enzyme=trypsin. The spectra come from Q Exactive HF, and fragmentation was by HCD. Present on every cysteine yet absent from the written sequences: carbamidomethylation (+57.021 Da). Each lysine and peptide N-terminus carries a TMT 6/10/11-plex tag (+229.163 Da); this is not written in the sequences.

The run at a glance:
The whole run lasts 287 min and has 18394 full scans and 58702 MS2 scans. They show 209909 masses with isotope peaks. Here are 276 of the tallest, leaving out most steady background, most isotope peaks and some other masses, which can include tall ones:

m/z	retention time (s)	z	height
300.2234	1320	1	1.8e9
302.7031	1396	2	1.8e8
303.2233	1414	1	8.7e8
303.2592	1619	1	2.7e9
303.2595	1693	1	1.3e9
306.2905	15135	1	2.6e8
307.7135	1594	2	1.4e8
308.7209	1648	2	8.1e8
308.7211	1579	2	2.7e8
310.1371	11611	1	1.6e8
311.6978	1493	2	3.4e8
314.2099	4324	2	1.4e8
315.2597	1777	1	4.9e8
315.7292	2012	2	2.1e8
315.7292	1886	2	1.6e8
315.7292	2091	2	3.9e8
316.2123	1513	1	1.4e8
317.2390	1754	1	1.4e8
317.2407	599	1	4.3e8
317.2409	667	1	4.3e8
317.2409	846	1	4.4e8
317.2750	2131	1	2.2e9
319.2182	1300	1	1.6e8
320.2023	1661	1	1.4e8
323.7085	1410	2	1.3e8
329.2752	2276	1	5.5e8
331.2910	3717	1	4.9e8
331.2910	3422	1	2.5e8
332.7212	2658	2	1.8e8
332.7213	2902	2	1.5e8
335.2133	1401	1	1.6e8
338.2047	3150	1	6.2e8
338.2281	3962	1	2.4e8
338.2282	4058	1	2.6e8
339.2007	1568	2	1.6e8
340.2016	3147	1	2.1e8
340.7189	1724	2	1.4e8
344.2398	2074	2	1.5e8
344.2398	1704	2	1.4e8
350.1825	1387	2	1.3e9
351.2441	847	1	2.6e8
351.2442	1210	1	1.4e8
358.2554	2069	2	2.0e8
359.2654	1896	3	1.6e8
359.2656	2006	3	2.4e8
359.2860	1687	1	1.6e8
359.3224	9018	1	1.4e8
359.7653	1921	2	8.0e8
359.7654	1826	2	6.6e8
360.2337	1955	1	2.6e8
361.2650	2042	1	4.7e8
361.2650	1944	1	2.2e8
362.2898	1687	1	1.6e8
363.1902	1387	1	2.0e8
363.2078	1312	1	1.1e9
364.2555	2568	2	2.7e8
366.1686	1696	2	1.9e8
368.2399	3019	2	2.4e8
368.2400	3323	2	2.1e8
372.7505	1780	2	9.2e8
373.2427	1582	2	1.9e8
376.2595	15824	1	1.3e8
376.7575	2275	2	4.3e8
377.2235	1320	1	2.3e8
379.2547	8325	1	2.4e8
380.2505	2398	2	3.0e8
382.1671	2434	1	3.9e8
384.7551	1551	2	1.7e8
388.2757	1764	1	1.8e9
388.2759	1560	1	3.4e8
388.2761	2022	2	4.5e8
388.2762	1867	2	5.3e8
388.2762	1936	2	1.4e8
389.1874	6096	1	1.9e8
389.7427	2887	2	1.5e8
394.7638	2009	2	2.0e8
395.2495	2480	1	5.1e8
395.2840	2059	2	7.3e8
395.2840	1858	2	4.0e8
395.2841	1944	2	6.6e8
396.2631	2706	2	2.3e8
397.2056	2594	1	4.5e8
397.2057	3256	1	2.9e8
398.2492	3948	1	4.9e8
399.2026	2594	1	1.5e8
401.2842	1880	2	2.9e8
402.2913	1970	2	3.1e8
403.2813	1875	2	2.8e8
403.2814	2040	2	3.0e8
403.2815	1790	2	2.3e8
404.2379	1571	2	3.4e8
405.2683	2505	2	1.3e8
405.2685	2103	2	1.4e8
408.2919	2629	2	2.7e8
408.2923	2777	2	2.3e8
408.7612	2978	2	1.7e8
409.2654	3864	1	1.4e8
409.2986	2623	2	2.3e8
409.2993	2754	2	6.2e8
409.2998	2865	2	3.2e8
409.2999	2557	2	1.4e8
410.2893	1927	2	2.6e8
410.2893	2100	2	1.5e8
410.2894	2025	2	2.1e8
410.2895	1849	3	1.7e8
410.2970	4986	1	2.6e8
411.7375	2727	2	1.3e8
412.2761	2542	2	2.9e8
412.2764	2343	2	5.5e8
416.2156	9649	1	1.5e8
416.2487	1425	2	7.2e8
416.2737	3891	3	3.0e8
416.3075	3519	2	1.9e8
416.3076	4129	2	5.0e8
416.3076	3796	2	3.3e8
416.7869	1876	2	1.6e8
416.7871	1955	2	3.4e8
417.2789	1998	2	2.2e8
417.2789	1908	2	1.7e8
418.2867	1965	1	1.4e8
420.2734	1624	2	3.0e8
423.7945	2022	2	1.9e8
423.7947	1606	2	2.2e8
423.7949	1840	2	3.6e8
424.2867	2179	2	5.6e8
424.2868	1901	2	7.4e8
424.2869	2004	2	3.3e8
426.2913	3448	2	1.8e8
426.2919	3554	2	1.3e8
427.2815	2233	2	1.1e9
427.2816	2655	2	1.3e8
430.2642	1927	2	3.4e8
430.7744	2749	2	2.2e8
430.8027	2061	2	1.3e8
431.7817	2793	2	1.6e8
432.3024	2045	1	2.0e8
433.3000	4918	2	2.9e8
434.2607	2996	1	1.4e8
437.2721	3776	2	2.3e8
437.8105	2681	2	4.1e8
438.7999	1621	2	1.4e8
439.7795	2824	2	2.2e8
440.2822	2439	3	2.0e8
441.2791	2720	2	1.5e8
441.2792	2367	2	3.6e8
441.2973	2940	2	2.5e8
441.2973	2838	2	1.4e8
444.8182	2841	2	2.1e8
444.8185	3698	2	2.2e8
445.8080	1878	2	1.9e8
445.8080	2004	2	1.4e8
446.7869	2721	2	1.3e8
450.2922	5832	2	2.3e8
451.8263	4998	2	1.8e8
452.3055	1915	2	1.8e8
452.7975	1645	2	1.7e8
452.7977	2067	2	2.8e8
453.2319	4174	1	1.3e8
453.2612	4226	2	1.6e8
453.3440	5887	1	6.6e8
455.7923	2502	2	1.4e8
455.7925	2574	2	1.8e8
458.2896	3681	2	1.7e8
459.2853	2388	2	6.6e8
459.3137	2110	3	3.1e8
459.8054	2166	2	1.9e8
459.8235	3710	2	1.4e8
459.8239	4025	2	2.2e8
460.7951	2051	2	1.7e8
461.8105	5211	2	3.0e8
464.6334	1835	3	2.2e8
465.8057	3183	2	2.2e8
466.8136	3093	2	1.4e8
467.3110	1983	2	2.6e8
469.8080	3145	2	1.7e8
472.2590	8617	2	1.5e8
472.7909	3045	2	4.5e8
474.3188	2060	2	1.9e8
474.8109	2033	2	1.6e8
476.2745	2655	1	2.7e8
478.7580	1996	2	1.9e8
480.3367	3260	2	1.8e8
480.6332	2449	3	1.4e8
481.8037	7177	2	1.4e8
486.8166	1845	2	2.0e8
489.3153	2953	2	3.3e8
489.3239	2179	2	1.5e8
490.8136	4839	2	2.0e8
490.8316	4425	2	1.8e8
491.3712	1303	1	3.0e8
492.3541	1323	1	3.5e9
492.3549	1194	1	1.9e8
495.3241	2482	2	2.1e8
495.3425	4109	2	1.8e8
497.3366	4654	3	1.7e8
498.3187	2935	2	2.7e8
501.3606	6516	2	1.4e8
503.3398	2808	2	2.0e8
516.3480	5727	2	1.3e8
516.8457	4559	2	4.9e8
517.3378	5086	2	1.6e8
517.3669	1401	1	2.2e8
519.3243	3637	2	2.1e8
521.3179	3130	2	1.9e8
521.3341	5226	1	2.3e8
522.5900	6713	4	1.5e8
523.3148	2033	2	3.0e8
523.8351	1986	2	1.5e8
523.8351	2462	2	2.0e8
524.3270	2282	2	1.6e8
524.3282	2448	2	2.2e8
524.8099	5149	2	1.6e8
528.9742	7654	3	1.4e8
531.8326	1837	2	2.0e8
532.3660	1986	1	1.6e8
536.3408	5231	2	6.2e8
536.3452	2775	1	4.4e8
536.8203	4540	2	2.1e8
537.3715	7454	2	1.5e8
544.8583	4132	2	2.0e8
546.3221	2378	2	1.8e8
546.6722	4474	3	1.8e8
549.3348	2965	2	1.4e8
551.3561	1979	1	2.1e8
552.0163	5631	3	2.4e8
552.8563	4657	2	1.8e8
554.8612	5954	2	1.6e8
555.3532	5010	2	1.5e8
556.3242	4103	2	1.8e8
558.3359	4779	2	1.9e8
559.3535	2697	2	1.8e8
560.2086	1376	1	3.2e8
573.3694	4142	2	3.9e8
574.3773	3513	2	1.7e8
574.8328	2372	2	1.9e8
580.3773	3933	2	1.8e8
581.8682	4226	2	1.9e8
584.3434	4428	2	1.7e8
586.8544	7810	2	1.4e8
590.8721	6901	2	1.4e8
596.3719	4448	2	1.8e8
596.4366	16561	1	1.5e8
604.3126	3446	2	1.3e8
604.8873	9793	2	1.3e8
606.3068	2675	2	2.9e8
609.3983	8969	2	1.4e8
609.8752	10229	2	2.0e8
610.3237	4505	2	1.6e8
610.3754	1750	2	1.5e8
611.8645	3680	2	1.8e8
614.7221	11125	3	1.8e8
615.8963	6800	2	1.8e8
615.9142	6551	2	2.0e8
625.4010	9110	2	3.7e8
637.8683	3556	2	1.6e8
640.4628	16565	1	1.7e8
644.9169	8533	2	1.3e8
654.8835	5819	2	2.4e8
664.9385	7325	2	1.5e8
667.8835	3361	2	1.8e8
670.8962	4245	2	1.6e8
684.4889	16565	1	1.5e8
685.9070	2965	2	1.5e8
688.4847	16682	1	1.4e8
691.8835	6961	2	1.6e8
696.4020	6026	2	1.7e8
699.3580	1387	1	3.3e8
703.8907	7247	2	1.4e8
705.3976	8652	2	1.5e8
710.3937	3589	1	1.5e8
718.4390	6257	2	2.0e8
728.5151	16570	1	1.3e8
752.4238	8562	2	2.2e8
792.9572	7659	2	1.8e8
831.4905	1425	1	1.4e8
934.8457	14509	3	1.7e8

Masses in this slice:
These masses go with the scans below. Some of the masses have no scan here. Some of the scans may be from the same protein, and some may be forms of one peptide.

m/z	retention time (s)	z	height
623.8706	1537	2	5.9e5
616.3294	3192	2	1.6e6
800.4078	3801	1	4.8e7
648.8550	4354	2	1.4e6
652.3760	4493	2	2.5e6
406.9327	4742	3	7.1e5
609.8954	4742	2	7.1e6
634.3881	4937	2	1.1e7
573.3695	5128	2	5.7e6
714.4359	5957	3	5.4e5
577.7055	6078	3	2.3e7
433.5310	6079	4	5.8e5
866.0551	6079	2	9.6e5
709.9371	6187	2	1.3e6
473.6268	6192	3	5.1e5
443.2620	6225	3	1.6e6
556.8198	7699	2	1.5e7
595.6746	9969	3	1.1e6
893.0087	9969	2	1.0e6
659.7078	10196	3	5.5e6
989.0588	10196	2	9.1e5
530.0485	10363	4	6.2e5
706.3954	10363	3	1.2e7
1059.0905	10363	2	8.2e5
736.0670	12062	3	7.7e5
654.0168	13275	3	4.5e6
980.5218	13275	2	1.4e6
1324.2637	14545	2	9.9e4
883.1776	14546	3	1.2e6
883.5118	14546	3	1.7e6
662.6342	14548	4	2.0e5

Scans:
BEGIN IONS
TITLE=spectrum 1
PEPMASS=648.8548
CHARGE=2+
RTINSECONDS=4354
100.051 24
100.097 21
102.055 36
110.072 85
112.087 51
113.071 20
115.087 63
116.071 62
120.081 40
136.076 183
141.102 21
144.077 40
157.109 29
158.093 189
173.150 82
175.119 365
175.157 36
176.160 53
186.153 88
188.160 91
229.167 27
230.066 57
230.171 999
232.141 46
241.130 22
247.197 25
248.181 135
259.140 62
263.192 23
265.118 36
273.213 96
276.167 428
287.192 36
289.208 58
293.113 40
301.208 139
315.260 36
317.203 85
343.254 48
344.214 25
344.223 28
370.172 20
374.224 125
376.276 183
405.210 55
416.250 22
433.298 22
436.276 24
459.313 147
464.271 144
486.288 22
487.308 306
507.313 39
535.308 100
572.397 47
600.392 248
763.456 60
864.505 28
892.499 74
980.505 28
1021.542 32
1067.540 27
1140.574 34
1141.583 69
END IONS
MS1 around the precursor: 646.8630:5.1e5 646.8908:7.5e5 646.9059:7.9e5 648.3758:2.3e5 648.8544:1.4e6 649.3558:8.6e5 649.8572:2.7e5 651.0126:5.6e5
Peptide matches: not identified

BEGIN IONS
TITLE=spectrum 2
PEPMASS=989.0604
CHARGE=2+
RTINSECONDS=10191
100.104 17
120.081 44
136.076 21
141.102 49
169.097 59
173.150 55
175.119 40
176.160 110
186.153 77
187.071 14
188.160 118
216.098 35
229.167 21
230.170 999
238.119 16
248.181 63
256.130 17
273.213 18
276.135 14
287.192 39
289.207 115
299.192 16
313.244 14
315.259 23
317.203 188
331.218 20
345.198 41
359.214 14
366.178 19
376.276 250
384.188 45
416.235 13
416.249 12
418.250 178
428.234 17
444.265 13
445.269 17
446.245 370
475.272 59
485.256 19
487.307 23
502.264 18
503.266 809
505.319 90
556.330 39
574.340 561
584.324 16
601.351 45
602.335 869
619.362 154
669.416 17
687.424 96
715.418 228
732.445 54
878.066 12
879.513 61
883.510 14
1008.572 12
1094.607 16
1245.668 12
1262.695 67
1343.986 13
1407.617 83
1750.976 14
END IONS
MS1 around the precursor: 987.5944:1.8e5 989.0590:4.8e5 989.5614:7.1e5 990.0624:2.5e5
Peptide matches:
1. SEGVIPASQFLNEK (confident, 99%)
Peaks accounted for:
- Imm-F, 120.081
- internal-PA-CO, 141.102
- internal-PA, 169.097
- internal-EG, 187.071
- internal-SQ, 216.098
- cleaved tag, 230.170
- internal-PAS-H2O, 238.119
- internal-PAS, 256.130
- internal-QF, 276.135
- a1+, 289.207
- b1+, 317.203
- y1+, 376.276
- internal-PASQ, 384.188
- a2+, 418.250
- b2-H2O+, 428.234
- b2+, 446.245
- a3+, 475.272
- b3-H2O+, 485.256
- y2-H2O+, 487.307
- b3+, 503.266
- y2+, 505.319
- a4+, 574.340
- b4-H2O+, 584.324
- y3-H2O+, 601.351
- b4+, 602.335
- y3+, 619.362
- a5+, 687.424
- b5+, 715.418
- y4+, 732.445
- y5+, 879.513
- b7+, 883.510
- y7+, 1094.607
- b10+, 1245.668
- y9+, 1262.695

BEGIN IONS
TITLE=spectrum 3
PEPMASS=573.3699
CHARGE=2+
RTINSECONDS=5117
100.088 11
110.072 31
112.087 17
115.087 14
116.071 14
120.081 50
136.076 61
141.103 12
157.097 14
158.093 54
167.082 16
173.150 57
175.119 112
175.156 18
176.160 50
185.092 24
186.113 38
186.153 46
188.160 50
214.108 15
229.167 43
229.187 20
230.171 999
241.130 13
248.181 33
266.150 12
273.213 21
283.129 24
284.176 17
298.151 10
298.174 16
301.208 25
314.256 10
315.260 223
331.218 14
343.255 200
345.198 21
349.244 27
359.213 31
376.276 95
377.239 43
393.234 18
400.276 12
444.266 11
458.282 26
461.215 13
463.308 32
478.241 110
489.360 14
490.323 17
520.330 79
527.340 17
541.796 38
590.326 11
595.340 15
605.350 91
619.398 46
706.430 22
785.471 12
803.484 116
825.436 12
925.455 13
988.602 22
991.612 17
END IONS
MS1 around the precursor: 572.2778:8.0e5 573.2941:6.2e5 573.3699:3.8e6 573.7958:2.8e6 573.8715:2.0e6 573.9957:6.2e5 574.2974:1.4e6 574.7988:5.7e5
Peptide matches:
1. LPSVGSK (confident, 99%)
Peaks accounted for:
- cleaved tag, 230.171
- a1+, 315.260
- b1+, 343.255
- y1+, 376.276
- y2+, 463.308
- y3+, 520.330
- b3+, 527.340
- y4+, 619.398
- y5+, 706.430
- y6-H2O+, 785.471
- y6+, 803.484

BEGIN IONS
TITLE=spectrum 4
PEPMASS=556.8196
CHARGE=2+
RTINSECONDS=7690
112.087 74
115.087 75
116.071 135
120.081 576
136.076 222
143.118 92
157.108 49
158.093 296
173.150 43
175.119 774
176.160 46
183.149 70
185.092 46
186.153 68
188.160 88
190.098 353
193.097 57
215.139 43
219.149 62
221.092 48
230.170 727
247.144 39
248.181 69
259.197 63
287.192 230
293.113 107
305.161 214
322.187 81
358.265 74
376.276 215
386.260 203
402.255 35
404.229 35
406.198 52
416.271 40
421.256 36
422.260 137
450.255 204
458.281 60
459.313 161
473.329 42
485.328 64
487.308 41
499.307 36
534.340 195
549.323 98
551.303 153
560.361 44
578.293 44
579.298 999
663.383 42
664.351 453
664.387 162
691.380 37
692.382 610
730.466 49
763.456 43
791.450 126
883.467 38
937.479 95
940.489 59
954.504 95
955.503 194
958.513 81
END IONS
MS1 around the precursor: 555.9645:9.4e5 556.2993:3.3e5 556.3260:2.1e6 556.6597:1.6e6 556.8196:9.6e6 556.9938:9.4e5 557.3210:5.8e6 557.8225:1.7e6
Peptide matches:
1. GYELVFR (confident, 99%)
Peaks accounted for:
- Imm-R-NH3, 112.087
- Imm-F, 120.081
- Imm-Y, 136.076
- y1-H2O+, 157.108
- y1-NH3+, 158.093
- y1+, 175.119
- internal-VF-CO, 219.149
- cleaved tag, 230.170
- internal-VF, 247.144
- a1+, 259.197
- b1+, 287.192
- internal-YE, 293.113
- y2-NH3+, 305.161
- y2+, 322.187
- y3-NH3+, 404.229
- internal-YEL, 406.198
- y3+, 421.256
- a2+, 422.260
- b2+, 450.255
- y4+, 534.340
- a3+, 551.303
- b3+, 579.298
- y5+, 663.383
- a4+, 664.387
- b4+, 692.382
- a5+, 763.456
- b5+, 791.450

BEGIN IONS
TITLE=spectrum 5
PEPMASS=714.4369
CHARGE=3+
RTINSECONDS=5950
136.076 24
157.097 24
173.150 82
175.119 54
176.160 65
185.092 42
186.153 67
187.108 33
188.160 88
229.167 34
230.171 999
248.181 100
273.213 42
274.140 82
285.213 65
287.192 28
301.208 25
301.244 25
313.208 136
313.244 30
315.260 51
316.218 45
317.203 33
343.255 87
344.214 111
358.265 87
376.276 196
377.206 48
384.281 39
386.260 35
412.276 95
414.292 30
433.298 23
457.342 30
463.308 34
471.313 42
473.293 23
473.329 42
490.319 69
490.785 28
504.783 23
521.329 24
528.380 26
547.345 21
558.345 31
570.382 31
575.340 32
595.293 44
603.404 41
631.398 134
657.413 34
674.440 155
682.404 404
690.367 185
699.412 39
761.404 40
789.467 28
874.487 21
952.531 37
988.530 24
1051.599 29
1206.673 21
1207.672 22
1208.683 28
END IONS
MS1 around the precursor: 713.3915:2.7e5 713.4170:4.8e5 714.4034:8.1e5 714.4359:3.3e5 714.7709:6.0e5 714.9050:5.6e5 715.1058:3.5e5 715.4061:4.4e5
Peptide matches:
1. NPQTGAEIKIPASK (probable, 90%)
Peaks accounted for:
- cleaved tag, 230.171
- a1+, 316.218
- b1+, 344.214
- y1-H2O+, 358.265
- y1+, 376.276
- y2+, 463.308
- y4+, 631.398
- b9++, 699.412

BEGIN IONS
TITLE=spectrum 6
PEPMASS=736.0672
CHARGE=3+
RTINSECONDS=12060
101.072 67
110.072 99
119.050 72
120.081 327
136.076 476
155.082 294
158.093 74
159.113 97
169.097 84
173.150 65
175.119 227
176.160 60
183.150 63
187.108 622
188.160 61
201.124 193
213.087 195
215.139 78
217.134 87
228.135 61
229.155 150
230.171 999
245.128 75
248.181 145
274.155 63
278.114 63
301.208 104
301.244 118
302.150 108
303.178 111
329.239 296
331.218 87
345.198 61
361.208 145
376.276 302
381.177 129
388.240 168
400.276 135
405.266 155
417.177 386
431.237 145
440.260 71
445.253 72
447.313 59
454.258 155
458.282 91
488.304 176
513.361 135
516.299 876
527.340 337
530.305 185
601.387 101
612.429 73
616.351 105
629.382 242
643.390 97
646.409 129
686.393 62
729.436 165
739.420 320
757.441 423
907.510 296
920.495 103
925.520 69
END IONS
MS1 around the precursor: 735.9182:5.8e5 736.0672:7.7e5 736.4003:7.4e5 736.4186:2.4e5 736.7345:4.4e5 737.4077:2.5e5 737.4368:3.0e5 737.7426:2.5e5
Peptide matches:
1. TGQLQPGFDIYNLVQQR (confident, 98%)
Peaks accounted for:
- Imm-Q, 101.072
- Imm-F, 120.081
- Imm-Y, 136.076
- y1-NH3+, 158.093
- y1+, 175.119
- cleaved tag, 230.171
- internal-PGF, 302.150
- y2+, 303.178
- b1+, 331.218
- b2+, 388.240
- internal-PGFD, 417.177
- y3+, 431.237
- a3+, 488.304
- b3+, 516.299
- y4+, 530.305
- a4+, 601.387
- b4+, 629.382
- y5+, 643.390
- b5+, 757.441
- y7+, 920.495

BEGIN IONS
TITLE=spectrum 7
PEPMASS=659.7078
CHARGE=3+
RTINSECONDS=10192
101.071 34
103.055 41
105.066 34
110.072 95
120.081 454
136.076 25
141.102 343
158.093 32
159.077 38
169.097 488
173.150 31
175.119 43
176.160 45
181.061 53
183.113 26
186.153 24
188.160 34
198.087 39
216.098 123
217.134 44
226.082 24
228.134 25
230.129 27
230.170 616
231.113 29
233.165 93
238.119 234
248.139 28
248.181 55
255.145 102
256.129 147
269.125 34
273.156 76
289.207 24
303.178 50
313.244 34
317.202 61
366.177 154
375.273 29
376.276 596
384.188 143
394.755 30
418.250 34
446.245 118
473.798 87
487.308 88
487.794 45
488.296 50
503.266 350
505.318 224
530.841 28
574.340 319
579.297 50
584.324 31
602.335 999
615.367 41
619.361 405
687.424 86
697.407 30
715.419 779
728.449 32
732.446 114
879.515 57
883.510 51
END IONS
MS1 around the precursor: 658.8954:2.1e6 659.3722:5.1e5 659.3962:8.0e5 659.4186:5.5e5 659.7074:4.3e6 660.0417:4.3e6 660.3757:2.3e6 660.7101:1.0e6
The same neutral mass as scan 2, in a different charge state and at about the same time. The peaks in common include that scan's b4+, b5+, b7+, y1+, y2+, y3+, y4+ and y5+.
Peptide matches:
1. SEGVIPASQFLNEK (confident, 99%)
Peaks accounted for:
- Imm-Q, 101.071
- Imm-F, 120.081
- internal-PA-CO, 141.102
- internal-AS, 159.077
- internal-PA, 169.097
- internal-SQ-H2O, 198.087
- internal-SQ, 216.098
- internal-LN, 228.134
- cleaved tag, 230.170
- internal-PAS-H2O, 238.119
- internal-PAS, 256.129
- a1+, 289.207
- b1+, 317.202
- y1+, 376.276
- internal-PASQ, 384.188
- a2+, 418.250
- b2+, 446.245
- y2-H2O+, 487.308
- y2-NH3+, 488.296
- b3+, 503.266
- y2+, 505.318
- a4+, 574.340
- b4-H2O+, 584.324
- b4+, 602.335
- y3+, 619.361
- a5+, 687.424
- b5-H2O+, 697.407
- b5+, 715.419
- y4+, 732.446
- y5+, 879.515
- b7+, 883.510

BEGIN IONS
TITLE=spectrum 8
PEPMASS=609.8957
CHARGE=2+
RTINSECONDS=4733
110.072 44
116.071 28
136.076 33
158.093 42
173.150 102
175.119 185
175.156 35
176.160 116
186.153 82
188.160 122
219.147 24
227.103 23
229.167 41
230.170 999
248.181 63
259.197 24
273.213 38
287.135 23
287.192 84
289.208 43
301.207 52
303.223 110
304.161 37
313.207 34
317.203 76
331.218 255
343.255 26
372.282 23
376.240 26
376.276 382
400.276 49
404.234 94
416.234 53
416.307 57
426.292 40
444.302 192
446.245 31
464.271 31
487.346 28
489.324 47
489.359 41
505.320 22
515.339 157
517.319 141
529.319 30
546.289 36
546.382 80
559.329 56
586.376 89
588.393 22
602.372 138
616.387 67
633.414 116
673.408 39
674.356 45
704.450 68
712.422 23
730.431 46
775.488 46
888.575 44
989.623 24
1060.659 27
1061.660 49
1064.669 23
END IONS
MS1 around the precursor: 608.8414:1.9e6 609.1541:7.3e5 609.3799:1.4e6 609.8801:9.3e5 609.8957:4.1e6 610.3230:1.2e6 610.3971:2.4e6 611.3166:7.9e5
Peptide matches:
1. TLAASGIK (confident, 99%)
Peaks accounted for:
- cleaved tag, 230.170
- internal-AASG, 287.135
- a1+, 303.223
- b1+, 331.218
- y1+, 376.276
- a2+, 416.307
- b2-H2O+, 426.292
- b2+, 444.302
- a3+, 487.346
- y2+, 489.359
- b3+, 515.339
- y3+, 546.382
- b4+, 586.376
- y4-NH3+, 616.387
- y4+, 633.414
- b5+, 673.408
- y5+, 704.450
- b6-H2O+, 712.422
- b6+, 730.431
- y6+, 775.488
- y7+, 888.575

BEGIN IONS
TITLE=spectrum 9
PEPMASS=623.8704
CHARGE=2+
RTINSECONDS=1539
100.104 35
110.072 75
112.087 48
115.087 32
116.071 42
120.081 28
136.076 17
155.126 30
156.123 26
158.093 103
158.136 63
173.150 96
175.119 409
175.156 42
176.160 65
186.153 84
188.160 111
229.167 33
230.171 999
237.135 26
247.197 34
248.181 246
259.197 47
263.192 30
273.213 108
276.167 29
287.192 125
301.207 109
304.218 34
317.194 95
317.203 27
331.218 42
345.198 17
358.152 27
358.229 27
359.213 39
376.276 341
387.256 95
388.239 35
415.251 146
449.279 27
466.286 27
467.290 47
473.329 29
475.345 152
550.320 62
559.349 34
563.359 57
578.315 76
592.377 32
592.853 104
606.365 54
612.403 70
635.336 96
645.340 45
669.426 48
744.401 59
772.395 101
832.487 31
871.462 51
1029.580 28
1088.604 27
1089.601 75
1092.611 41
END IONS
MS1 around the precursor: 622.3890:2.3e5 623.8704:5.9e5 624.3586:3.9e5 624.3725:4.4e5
Peptide matches:
1. GQYGHVK (confident, 99%)
Peaks accounted for:
- Imm-H, 110.072
- Imm-Y, 136.076
- cleaved tag, 230.171
- a1+, 259.197
- b1+, 287.192
- internal-YGH, 358.152
- y1+, 376.276
- a2+, 387.256
- b2+, 415.251
- y2+, 475.345
- a3+, 550.320
- b3+, 578.315
- y3+, 612.403
- b4+, 635.336
- y4+, 669.426
- a5+, 744.401
- b5+, 772.395
- y5+, 832.487
- b6+, 871.462

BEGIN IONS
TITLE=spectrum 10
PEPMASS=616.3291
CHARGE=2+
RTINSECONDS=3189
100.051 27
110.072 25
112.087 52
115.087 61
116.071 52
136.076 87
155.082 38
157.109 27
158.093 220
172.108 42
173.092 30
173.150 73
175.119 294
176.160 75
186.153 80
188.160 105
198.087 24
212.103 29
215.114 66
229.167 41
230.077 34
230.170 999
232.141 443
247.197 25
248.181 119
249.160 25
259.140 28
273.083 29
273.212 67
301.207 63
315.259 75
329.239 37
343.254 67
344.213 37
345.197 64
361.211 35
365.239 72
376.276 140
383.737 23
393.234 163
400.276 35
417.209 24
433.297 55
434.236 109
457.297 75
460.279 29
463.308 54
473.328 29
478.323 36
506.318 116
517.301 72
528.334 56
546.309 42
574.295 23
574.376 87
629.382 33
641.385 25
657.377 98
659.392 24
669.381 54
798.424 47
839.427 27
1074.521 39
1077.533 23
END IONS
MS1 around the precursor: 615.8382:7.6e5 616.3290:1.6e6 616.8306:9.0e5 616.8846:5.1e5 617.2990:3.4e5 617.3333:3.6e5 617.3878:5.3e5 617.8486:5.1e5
Peptide matches:
1. YIYETGTR (confident, 98%)
Peaks accounted for:
- Imm-R-NH3, 112.087
- Imm-Y, 136.076
- y1-H2O+, 157.109
- y1-NH3+, 158.093
- y1+, 175.119
- cleaved tag, 230.170
- y2-NH3+, 259.140
- a1+, 365.239
- b1+, 393.234
- y4-NH3+, 417.209
- y4+, 434.236
- a2+, 478.323
- b2+, 506.318
- a3+, 641.385
- b3+, 669.381
- b4+, 798.424
- y7+, 839.427

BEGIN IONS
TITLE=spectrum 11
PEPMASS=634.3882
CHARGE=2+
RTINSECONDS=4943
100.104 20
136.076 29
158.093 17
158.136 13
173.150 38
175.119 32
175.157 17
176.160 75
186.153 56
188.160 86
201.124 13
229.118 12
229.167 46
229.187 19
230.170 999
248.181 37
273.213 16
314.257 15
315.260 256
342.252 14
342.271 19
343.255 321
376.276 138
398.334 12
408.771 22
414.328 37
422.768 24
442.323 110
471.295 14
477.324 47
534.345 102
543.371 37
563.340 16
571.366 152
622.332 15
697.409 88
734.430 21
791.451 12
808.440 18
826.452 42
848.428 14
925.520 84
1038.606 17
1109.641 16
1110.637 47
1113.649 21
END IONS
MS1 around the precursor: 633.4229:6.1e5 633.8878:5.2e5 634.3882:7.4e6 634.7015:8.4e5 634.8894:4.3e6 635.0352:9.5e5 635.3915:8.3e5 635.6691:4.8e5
Peptide matches:
1. IVEYGTK (confident, 99%)
Peaks accounted for:
- Imm-Y, 136.076
- internal-VE-CO, 201.124
- internal-VE, 229.118
- cleaved tag, 230.170
- a1+, 315.260
- b1+, 343.255
- y1+, 376.276
- a2+, 414.328
- b2+, 442.323
- y2+, 477.324
- y3+, 534.345
- a3+, 543.371
- b3+, 571.366
- y4+, 697.409
- b4+, 734.430
- b5+, 791.451
- y5-H2O+, 808.440
- y5+, 826.452
- y6+, 925.520

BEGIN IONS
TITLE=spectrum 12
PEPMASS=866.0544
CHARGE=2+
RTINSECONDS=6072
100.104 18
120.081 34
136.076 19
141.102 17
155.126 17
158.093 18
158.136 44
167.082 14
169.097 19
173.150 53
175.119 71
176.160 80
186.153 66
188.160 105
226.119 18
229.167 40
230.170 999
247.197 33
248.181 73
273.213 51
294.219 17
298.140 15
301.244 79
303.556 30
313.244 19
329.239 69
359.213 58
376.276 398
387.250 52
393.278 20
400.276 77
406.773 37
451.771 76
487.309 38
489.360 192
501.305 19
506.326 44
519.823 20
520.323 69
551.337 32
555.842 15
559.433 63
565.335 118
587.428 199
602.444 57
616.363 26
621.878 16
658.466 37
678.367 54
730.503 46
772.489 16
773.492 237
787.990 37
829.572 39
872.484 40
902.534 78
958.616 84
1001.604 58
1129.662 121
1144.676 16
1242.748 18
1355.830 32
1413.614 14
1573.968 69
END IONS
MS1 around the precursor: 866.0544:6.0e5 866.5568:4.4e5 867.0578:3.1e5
Peptide matches:
1. KADEVQILK (confident, 99%)
Peaks accounted for:
- cleaved tag, 230.170
- y1+, 376.276
- y5-NH3++, 406.773
- b4++, 451.771
- y2+, 489.360
- b5++, 501.305
- a1+, 559.433
- b6++, 565.335
- b1+, 587.428
- y3+, 602.444
- b7++, 621.878
- b2+, 658.466
- y4+, 730.503
- b3+, 773.492
- y5+, 829.572
- b4+, 902.534
- y6+, 958.616
- b5+, 1001.604
- b6+, 1129.662
- y8+, 1144.676
- b7+, 1242.748
- b8+, 1355.830

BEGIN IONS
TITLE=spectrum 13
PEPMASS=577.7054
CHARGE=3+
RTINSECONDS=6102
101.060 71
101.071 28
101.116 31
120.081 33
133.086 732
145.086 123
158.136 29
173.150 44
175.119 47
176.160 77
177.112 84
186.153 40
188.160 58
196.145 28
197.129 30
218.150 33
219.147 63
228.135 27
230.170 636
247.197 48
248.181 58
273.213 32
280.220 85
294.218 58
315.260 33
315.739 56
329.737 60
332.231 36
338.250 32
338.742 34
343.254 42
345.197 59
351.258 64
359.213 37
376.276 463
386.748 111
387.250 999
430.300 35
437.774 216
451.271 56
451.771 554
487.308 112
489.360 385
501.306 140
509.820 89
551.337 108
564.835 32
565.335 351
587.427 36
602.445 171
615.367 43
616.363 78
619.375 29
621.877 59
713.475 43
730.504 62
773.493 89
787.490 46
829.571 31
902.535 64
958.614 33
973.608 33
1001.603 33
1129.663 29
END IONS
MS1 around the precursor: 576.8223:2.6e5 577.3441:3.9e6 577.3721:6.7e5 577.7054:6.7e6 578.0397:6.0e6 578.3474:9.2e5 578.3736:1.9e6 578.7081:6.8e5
The same neutral mass as scan 12, in a different charge state and at about the same time. Recurring here: that scan's b6++, b7++, y1+, y2+, y3+, y4+, y5+ and y6+.
Peptide matches:
1. KADEVQILK (confident, 99%)
Peaks accounted for:
- Imm-Q, 101.071
- internal-VQ, 228.135
- cleaved tag, 230.170
- b1++, 294.218
- b2++, 329.737
- y1+, 376.276
- b3++, 387.250
- b4++, 451.771
- y2+, 489.360
- b5++, 501.306
- b6++, 565.335
- b1+, 587.427
- y3+, 602.445
- b7++, 621.877
- y4-NH3+, 713.475
- y4+, 730.504
- b3+, 773.493
- y5+, 829.571
- b4+, 902.535
- y6+, 958.614
- a5+, 973.608
- b5+, 1001.603
- b6+, 1129.663

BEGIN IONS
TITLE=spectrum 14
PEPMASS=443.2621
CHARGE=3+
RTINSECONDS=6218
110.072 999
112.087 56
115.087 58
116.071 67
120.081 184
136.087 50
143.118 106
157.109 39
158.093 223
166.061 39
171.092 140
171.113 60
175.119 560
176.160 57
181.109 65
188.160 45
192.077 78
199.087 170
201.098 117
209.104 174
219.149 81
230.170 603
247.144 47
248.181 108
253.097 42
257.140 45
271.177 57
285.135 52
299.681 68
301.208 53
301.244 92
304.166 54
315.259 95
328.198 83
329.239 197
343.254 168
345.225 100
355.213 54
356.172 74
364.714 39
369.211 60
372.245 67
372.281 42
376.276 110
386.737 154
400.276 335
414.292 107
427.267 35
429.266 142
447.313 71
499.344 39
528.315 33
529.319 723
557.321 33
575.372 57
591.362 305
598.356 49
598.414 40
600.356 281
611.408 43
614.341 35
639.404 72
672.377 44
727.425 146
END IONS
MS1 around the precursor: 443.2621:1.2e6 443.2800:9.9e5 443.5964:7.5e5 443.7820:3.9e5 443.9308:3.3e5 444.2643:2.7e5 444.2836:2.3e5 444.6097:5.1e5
Peptide matches:
1. IADAHFVGIR (confident, 99%)
Peaks accounted for:
- Imm-H, 110.072
- Imm-R-NH3, 112.087
- Imm-F, 120.081
- internal-GI-CO, 143.118
- y1-H2O+, 157.109
- y1-NH3+, 158.093
- internal-GI, 171.113
- y1+, 175.119
- internal-AH-CO, 181.109
- internal-AH, 209.104
- internal-FV-CO, 219.149
- cleaved tag, 230.170
- internal-FV, 247.144
- internal-HF-CO, 257.140
- y2-NH3+, 271.177
- internal-HF, 285.135
- internal-FVG, 304.166
- a1+, 315.259
- y3-NH3+, 328.198
- b1+, 343.254
- y3+, 345.225
- internal-AHF, 356.172
- y6++, 364.714
- b5++, 369.211
- b2+, 414.292
- y4-NH3+, 427.267
- b3+, 529.319
- y5+, 591.362
- b4+, 600.356

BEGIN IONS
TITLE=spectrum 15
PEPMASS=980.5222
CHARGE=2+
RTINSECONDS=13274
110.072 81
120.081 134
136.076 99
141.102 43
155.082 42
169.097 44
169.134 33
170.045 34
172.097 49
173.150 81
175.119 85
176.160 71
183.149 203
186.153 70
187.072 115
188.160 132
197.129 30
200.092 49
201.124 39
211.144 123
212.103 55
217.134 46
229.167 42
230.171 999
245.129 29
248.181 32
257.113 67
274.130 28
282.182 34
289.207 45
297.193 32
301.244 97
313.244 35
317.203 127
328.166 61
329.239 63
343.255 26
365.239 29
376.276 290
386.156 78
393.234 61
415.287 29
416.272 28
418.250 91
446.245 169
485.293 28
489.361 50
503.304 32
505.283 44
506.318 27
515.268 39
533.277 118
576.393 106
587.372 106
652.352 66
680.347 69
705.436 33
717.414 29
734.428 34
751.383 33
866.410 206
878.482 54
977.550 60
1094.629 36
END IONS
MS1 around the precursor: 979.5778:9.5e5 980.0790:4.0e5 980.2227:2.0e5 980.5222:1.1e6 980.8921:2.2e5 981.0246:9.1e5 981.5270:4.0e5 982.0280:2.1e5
Peptide matches:
1. SESFADLFEESLK (confident, 99%)
Peaks accounted for:
- Imm-F, 120.081
- cleaved tag, 230.171
- a1+, 289.207
- b1+, 317.203
- y1+, 376.276
- a2+, 418.250
- b2+, 446.245
- y2+, 489.361
- a3+, 505.283
- b3-H2O+, 515.268
- b3+, 533.277
- y3+, 576.393
- a4+, 652.352
- b4+, 680.347
- y4+, 705.436
- b5+, 751.383
- b6+, 866.410
- y7+, 1094.629

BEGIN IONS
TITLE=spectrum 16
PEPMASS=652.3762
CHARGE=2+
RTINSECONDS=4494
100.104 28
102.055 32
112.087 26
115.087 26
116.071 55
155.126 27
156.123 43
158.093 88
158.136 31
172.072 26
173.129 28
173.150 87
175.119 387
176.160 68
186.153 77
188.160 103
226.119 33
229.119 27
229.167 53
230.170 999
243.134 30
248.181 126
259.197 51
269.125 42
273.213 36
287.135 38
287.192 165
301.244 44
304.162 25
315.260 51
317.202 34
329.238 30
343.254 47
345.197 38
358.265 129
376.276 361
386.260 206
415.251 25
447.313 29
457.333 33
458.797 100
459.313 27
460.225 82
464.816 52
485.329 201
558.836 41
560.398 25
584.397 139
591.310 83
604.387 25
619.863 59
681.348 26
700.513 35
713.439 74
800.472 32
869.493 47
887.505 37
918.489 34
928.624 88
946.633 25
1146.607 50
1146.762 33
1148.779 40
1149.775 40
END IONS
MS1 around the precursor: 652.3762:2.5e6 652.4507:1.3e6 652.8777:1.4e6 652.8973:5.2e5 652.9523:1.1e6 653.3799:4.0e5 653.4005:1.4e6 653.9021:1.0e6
Peptide matches:
1. GVVVESSLER (confident, 99%)
Peaks accounted for:
- Imm-E, 102.055
- Imm-R-NH3, 112.087
- y1-NH3+, 158.093
- y1+, 175.119
- cleaved tag, 230.170
- a1+, 259.197
- y2-NH3+, 287.135
- b1+, 287.192
- y2+, 304.162
- a2+, 358.265
- b2+, 386.260
- a3+, 457.333
- b3+, 485.329
- b4+, 584.397
- y5+, 591.310
- b5+, 713.439
- b6+, 800.472
- b7-H2O+, 869.493
- b7+, 887.505
- y8+, 918.489

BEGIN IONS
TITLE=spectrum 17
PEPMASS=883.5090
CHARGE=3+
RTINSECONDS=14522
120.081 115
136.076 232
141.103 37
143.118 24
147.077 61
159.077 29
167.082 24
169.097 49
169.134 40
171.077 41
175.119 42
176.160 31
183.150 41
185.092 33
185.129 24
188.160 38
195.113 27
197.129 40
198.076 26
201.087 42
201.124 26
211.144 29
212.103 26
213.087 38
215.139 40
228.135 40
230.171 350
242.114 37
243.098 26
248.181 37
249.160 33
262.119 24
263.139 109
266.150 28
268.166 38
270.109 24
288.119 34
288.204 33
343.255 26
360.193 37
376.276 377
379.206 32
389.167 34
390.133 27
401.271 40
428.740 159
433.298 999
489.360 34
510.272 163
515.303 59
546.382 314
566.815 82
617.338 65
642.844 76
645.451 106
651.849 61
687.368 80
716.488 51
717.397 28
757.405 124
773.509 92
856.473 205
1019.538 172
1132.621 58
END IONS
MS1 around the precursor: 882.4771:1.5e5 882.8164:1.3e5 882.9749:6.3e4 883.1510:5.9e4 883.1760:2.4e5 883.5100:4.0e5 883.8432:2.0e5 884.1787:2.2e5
Peptide matches:
1. LGDGANVYLTSAELAAVGAVLGK as its M+1 isotope (confident, 99%)
Peaks accounted for:
- Imm-Y, 136.076
- internal-SA, 159.077
- internal-LA, 185.129
- internal-LT-H2O, 197.129
- internal-AE, 201.087
- internal-LT, 215.139
- internal-AVG, 228.135
- cleaved tag, 230.171
- internal-VY, 263.139
- internal-SAE-H2O, 270.109
- internal-SAE, 288.119
- b1+, 343.255
- y1+, 376.276
- internal-TSAE, 389.167
- y2+, 433.298
- b3+, 515.303
- y3+, 546.382
- y4+, 645.451
- y5+, 716.488
- b6+, 757.405
- y6+, 773.509
- b7+, 856.473
- b8+, 1019.538
- b9+, 1132.621

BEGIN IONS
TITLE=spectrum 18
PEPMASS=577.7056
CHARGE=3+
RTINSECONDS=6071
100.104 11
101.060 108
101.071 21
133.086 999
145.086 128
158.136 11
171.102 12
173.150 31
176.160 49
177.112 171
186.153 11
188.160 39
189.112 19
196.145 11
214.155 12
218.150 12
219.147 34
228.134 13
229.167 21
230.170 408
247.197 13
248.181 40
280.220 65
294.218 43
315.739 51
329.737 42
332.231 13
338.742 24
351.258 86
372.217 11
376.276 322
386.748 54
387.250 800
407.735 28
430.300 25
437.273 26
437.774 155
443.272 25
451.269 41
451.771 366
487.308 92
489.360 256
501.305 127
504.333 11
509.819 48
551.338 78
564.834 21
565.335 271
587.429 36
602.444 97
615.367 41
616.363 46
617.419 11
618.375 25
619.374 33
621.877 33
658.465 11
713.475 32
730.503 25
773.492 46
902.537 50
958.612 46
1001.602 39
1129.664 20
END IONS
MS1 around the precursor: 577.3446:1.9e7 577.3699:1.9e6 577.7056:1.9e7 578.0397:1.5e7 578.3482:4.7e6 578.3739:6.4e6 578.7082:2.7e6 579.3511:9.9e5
The same precursor as scan 13. Shared peaks include that scan's b6+, b6++, b7++, y1+, y2+, y3+, y4+ and y6+.
Peptide matches:
1. KADEVQILK (confident, 99%)
Peaks accounted for:
- Imm-Q, 101.071
- internal-VQ, 228.134
- cleaved tag, 230.170
- b1++, 294.218
- b2++, 329.737
- y1+, 376.276
- b3++, 387.250
- b4++, 451.771
- y2+, 489.360
- b5++, 501.305
- b6++, 565.335
- b1+, 587.429
- y3+, 602.444
- b7++, 621.877
- b2+, 658.465
- y4-NH3+, 713.475
- y4+, 730.503
- b3+, 773.492
- b4+, 902.537
- y6+, 958.612
- b5+, 1001.602
- b6+, 1129.664

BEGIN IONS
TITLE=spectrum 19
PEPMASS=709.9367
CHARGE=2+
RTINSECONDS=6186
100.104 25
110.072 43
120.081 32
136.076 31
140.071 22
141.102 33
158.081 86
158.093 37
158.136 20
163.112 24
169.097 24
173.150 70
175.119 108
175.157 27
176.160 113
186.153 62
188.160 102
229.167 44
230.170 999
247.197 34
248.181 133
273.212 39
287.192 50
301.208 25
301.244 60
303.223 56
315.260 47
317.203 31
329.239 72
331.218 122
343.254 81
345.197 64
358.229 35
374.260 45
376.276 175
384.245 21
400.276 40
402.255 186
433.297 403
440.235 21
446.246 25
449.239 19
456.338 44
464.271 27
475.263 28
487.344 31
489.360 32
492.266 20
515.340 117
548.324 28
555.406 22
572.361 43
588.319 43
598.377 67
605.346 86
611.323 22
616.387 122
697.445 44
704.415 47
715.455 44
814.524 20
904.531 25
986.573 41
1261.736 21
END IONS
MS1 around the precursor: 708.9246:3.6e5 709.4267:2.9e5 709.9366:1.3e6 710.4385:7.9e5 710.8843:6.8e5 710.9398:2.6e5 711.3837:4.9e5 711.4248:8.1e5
Peptide matches:
1. TALTVVGDGK (confident, 99%)
Peaks accounted for:
- cleaved tag, 230.170
- a1+, 303.223
- b1+, 331.218
- a2+, 374.260
- y1+, 376.276
- b2-H2O+, 384.245
- b2+, 402.255
- y2+, 433.297
- a3+, 487.344
- b3+, 515.340
- y3+, 548.324
- y4-NH3+, 588.319
- b4-H2O+, 598.377
- y4+, 605.346
- b4+, 616.387
- b5-H2O+, 697.445
- y5+, 704.415
- b5+, 715.455
- b6+, 814.524
- y7+, 904.531
- b8+, 986.573

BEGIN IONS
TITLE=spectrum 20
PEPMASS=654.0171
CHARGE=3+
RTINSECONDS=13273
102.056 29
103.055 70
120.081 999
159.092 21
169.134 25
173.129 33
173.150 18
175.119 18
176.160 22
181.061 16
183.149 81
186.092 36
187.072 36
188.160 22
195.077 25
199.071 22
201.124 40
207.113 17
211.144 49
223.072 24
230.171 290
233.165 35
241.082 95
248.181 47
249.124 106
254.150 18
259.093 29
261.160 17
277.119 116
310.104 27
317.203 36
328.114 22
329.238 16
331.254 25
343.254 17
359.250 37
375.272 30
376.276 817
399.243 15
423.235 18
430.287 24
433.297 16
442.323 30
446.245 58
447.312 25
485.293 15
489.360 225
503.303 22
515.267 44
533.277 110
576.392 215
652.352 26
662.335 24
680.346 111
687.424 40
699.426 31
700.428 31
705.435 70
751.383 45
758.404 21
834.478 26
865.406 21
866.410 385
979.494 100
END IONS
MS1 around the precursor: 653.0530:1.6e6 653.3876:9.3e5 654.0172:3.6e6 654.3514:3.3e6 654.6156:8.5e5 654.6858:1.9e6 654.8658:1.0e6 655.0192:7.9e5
The same neutral mass as scan 15, at another charge and at about the same time. Shared peaks include scan 15's b3+, b4+, b5+, b6+, y1+, y2+, y3+ and y4+.
Peptide matches:
1. SESFADLFEESLK (confident, 99%)
Peaks accounted for:
- Imm-E, 102.056
- Imm-F, 120.081
- internal-SL-CO, 173.129
- internal-AD, 187.072
- internal-SL, 201.124
- cleaved tag, 230.171
- internal-LF-CO, 233.165
- internal-EE-H2O, 241.082
- internal-FE-CO, 249.124
- internal-EE, 259.093
- internal-LF, 261.160
- internal-FE, 277.119
- b1+, 317.203
- y1-NH3+, 359.250
- y1+, 376.276
- b2+, 446.245
- y2+, 489.360
- b3-H2O+, 515.267
- b3+, 533.277
- y3+, 576.392
- a4+, 652.352
- b4-H2O+, 662.335
- b4+, 680.346
- y4-H2O+, 687.424
- y4+, 705.435
- b5+, 751.383
- y5+, 834.478
- b6+, 866.410
- b7+, 979.494

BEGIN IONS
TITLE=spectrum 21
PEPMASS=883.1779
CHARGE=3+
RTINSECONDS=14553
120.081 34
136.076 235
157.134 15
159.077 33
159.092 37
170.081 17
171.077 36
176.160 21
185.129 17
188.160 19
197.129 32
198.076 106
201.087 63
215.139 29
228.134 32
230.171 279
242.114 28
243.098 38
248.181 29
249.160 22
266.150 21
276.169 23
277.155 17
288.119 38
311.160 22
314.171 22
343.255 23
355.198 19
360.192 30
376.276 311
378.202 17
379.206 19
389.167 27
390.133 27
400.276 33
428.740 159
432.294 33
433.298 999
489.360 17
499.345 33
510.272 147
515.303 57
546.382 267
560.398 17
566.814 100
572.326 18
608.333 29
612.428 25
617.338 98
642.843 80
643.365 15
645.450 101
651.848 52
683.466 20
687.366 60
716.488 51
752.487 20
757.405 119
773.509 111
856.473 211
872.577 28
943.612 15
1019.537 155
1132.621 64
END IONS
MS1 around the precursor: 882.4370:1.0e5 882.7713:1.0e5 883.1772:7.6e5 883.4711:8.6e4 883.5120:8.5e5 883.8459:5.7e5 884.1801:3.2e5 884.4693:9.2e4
Peptide matches:
1. LGDGANVYLTSAELAAVGAVLGK (confident, 99%)
Peaks accounted for:
- Imm-Y, 136.076
- internal-LA-CO, 157.134
- internal-SA, 159.077
- internal-LA, 185.129
- internal-LT-H2O, 197.129
- internal-AE, 201.087
- internal-LT, 215.139
- internal-AVG, 228.134
- cleaved tag, 230.171
- internal-YL-CO, 249.160
- internal-YL, 277.155
- internal-SAE, 288.119
- internal-AEL, 314.171
- b1+, 343.255
- internal-YLT-H2O, 360.192
- y1+, 376.276
- internal-YLT, 378.202
- internal-TSAE, 389.167
- b2+, 400.276
- y2+, 433.298
- b3+, 515.303
- y3+, 546.382
- b4+, 572.326
- b5+, 643.365
- y4+, 645.450
- y5+, 716.488
- b6+, 757.405
- y6+, 773.509
- b7+, 856.473
- y7+, 872.577
- y8+, 943.612
- b8+, 1019.537
- b9+, 1132.621

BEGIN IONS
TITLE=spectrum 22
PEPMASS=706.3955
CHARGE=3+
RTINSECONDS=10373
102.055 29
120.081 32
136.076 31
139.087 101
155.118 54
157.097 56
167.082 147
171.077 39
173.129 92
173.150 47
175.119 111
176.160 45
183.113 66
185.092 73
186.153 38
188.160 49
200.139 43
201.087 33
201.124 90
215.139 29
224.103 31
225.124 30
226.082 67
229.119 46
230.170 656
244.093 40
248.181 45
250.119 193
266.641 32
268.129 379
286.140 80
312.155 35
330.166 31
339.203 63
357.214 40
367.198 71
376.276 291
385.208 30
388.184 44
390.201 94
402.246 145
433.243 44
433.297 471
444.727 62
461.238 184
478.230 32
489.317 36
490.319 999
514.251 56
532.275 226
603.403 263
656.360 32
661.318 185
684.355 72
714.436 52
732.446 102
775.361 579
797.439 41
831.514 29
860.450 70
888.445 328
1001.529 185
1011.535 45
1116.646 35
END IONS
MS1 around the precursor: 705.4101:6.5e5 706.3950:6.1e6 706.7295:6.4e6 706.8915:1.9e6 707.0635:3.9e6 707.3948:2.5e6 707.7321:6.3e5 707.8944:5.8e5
Peptide matches:
1. CAAENIIPSTVELGGK (confident, 99%)
Peaks accounted for:
- Imm-E, 102.055
- internal-PS-CO, 157.097
- internal-PS-H2O, 167.082
- internal-TV-CO, 173.129
- internal-TV-H2O, 183.113
- internal-PS, 185.092
- internal-AE, 201.087
- internal-TV, 201.124
- internal-EN-H2O, 226.082
- internal-VE, 229.119
- cleaved tag, 230.170
- internal-EN, 244.093
- internal-PST-H2O, 268.129
- internal-PST, 286.140
- internal-TVE-H2O, 312.155
- internal-TVE, 330.166
- y1+, 376.276
- internal-PSTV, 385.208
- b1+, 390.201
- a2+, 433.243
- y2+, 433.297
- b2+, 461.238
- y3+, 490.319
- internal-PSTVE, 514.251
- b3+, 532.275
- y4+, 603.403
- b4+, 661.318
- y5-H2O+, 714.436
- y5+, 732.446
- b5+, 775.361
- y6+, 831.514
- a6+, 860.450
- b6+, 888.445
- b7+, 1001.529
- y9+, 1116.646

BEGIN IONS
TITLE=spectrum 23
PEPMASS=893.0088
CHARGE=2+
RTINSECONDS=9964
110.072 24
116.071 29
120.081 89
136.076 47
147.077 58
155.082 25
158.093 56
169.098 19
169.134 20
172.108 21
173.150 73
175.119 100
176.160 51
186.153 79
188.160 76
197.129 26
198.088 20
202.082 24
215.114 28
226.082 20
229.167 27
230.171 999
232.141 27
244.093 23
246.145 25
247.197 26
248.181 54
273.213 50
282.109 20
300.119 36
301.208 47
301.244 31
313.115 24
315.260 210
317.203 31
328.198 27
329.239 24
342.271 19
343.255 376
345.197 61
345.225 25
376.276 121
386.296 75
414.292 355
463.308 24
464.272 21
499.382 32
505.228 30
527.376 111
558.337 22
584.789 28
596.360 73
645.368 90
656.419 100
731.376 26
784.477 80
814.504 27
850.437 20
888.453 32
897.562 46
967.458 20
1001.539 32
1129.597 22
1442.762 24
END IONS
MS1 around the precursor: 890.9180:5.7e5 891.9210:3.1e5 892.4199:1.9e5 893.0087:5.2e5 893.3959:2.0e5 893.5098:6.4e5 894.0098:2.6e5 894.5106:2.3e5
Peptide matches:
1. LAIEQINESGGVLGR (confident, 99%)
Peaks accounted for:
- y1-NH3+, 158.093
- y1+, 175.119
- internal-SGG, 202.082
- y2-NH3+, 215.114
- internal-NE-H2O, 226.082
- cleaved tag, 230.171
- y2+, 232.141
- internal-NE, 244.093
- a1+, 315.260
- y3-NH3+, 328.198
- b1+, 343.255
- y3+, 345.225
- a2+, 386.296
- b2+, 414.292
- a3+, 499.382
- b3+, 527.376
- y6+, 558.337
- y7+, 645.368
- b4+, 656.419
- b5+, 784.477
- y9+, 888.453
- b6+, 897.562
- y10+, 1001.539
- y11+, 1129.597
- y14+, 1442.762

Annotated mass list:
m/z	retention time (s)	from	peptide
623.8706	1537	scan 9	GQYGHVK
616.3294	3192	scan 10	YIYETGTR
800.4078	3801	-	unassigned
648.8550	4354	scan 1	unassigned
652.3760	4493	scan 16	GVVVESSLER
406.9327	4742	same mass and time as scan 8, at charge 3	TLAASGIK
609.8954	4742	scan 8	TLAASGIK
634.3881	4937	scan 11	IVEYGTK
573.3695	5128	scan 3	LPSVGSK
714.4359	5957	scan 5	NPQTGAEIKIPASK
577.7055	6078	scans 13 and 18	KADEVQILK
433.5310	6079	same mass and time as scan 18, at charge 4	KADEVQILK
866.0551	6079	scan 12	KADEVQILK
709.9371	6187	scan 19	TALTVVGDGK
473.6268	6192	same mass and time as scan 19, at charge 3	TALTVVGDGK
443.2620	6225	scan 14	IADAHFVGIR
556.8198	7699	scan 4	GYELVFR
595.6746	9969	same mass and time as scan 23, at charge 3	LAIEQINESGGVLGR
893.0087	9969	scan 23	LAIEQINESGGVLGR
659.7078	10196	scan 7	SEGVIPASQFLNEK
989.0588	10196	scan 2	SEGVIPASQFLNEK
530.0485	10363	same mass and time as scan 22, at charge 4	CAAENIIPSTVELGGK
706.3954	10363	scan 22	CAAENIIPSTVELGGK
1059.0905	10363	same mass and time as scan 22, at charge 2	CAAENIIPSTVELGGK
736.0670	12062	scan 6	TGQLQPGFDIYNLVQQR
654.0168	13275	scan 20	SESFADLFEESLK
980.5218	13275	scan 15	SESFADLFEESLK
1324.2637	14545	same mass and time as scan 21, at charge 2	LGDGANVYLTSAELAAVGAVLGK
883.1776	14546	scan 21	LGDGANVYLTSAELAAVGAVLGK
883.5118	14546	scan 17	LGDGANVYLTSAELAAVGAVLGK as its M+1 isotope
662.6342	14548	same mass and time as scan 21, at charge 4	LGDGANVYLTSAELAAVGAVLGK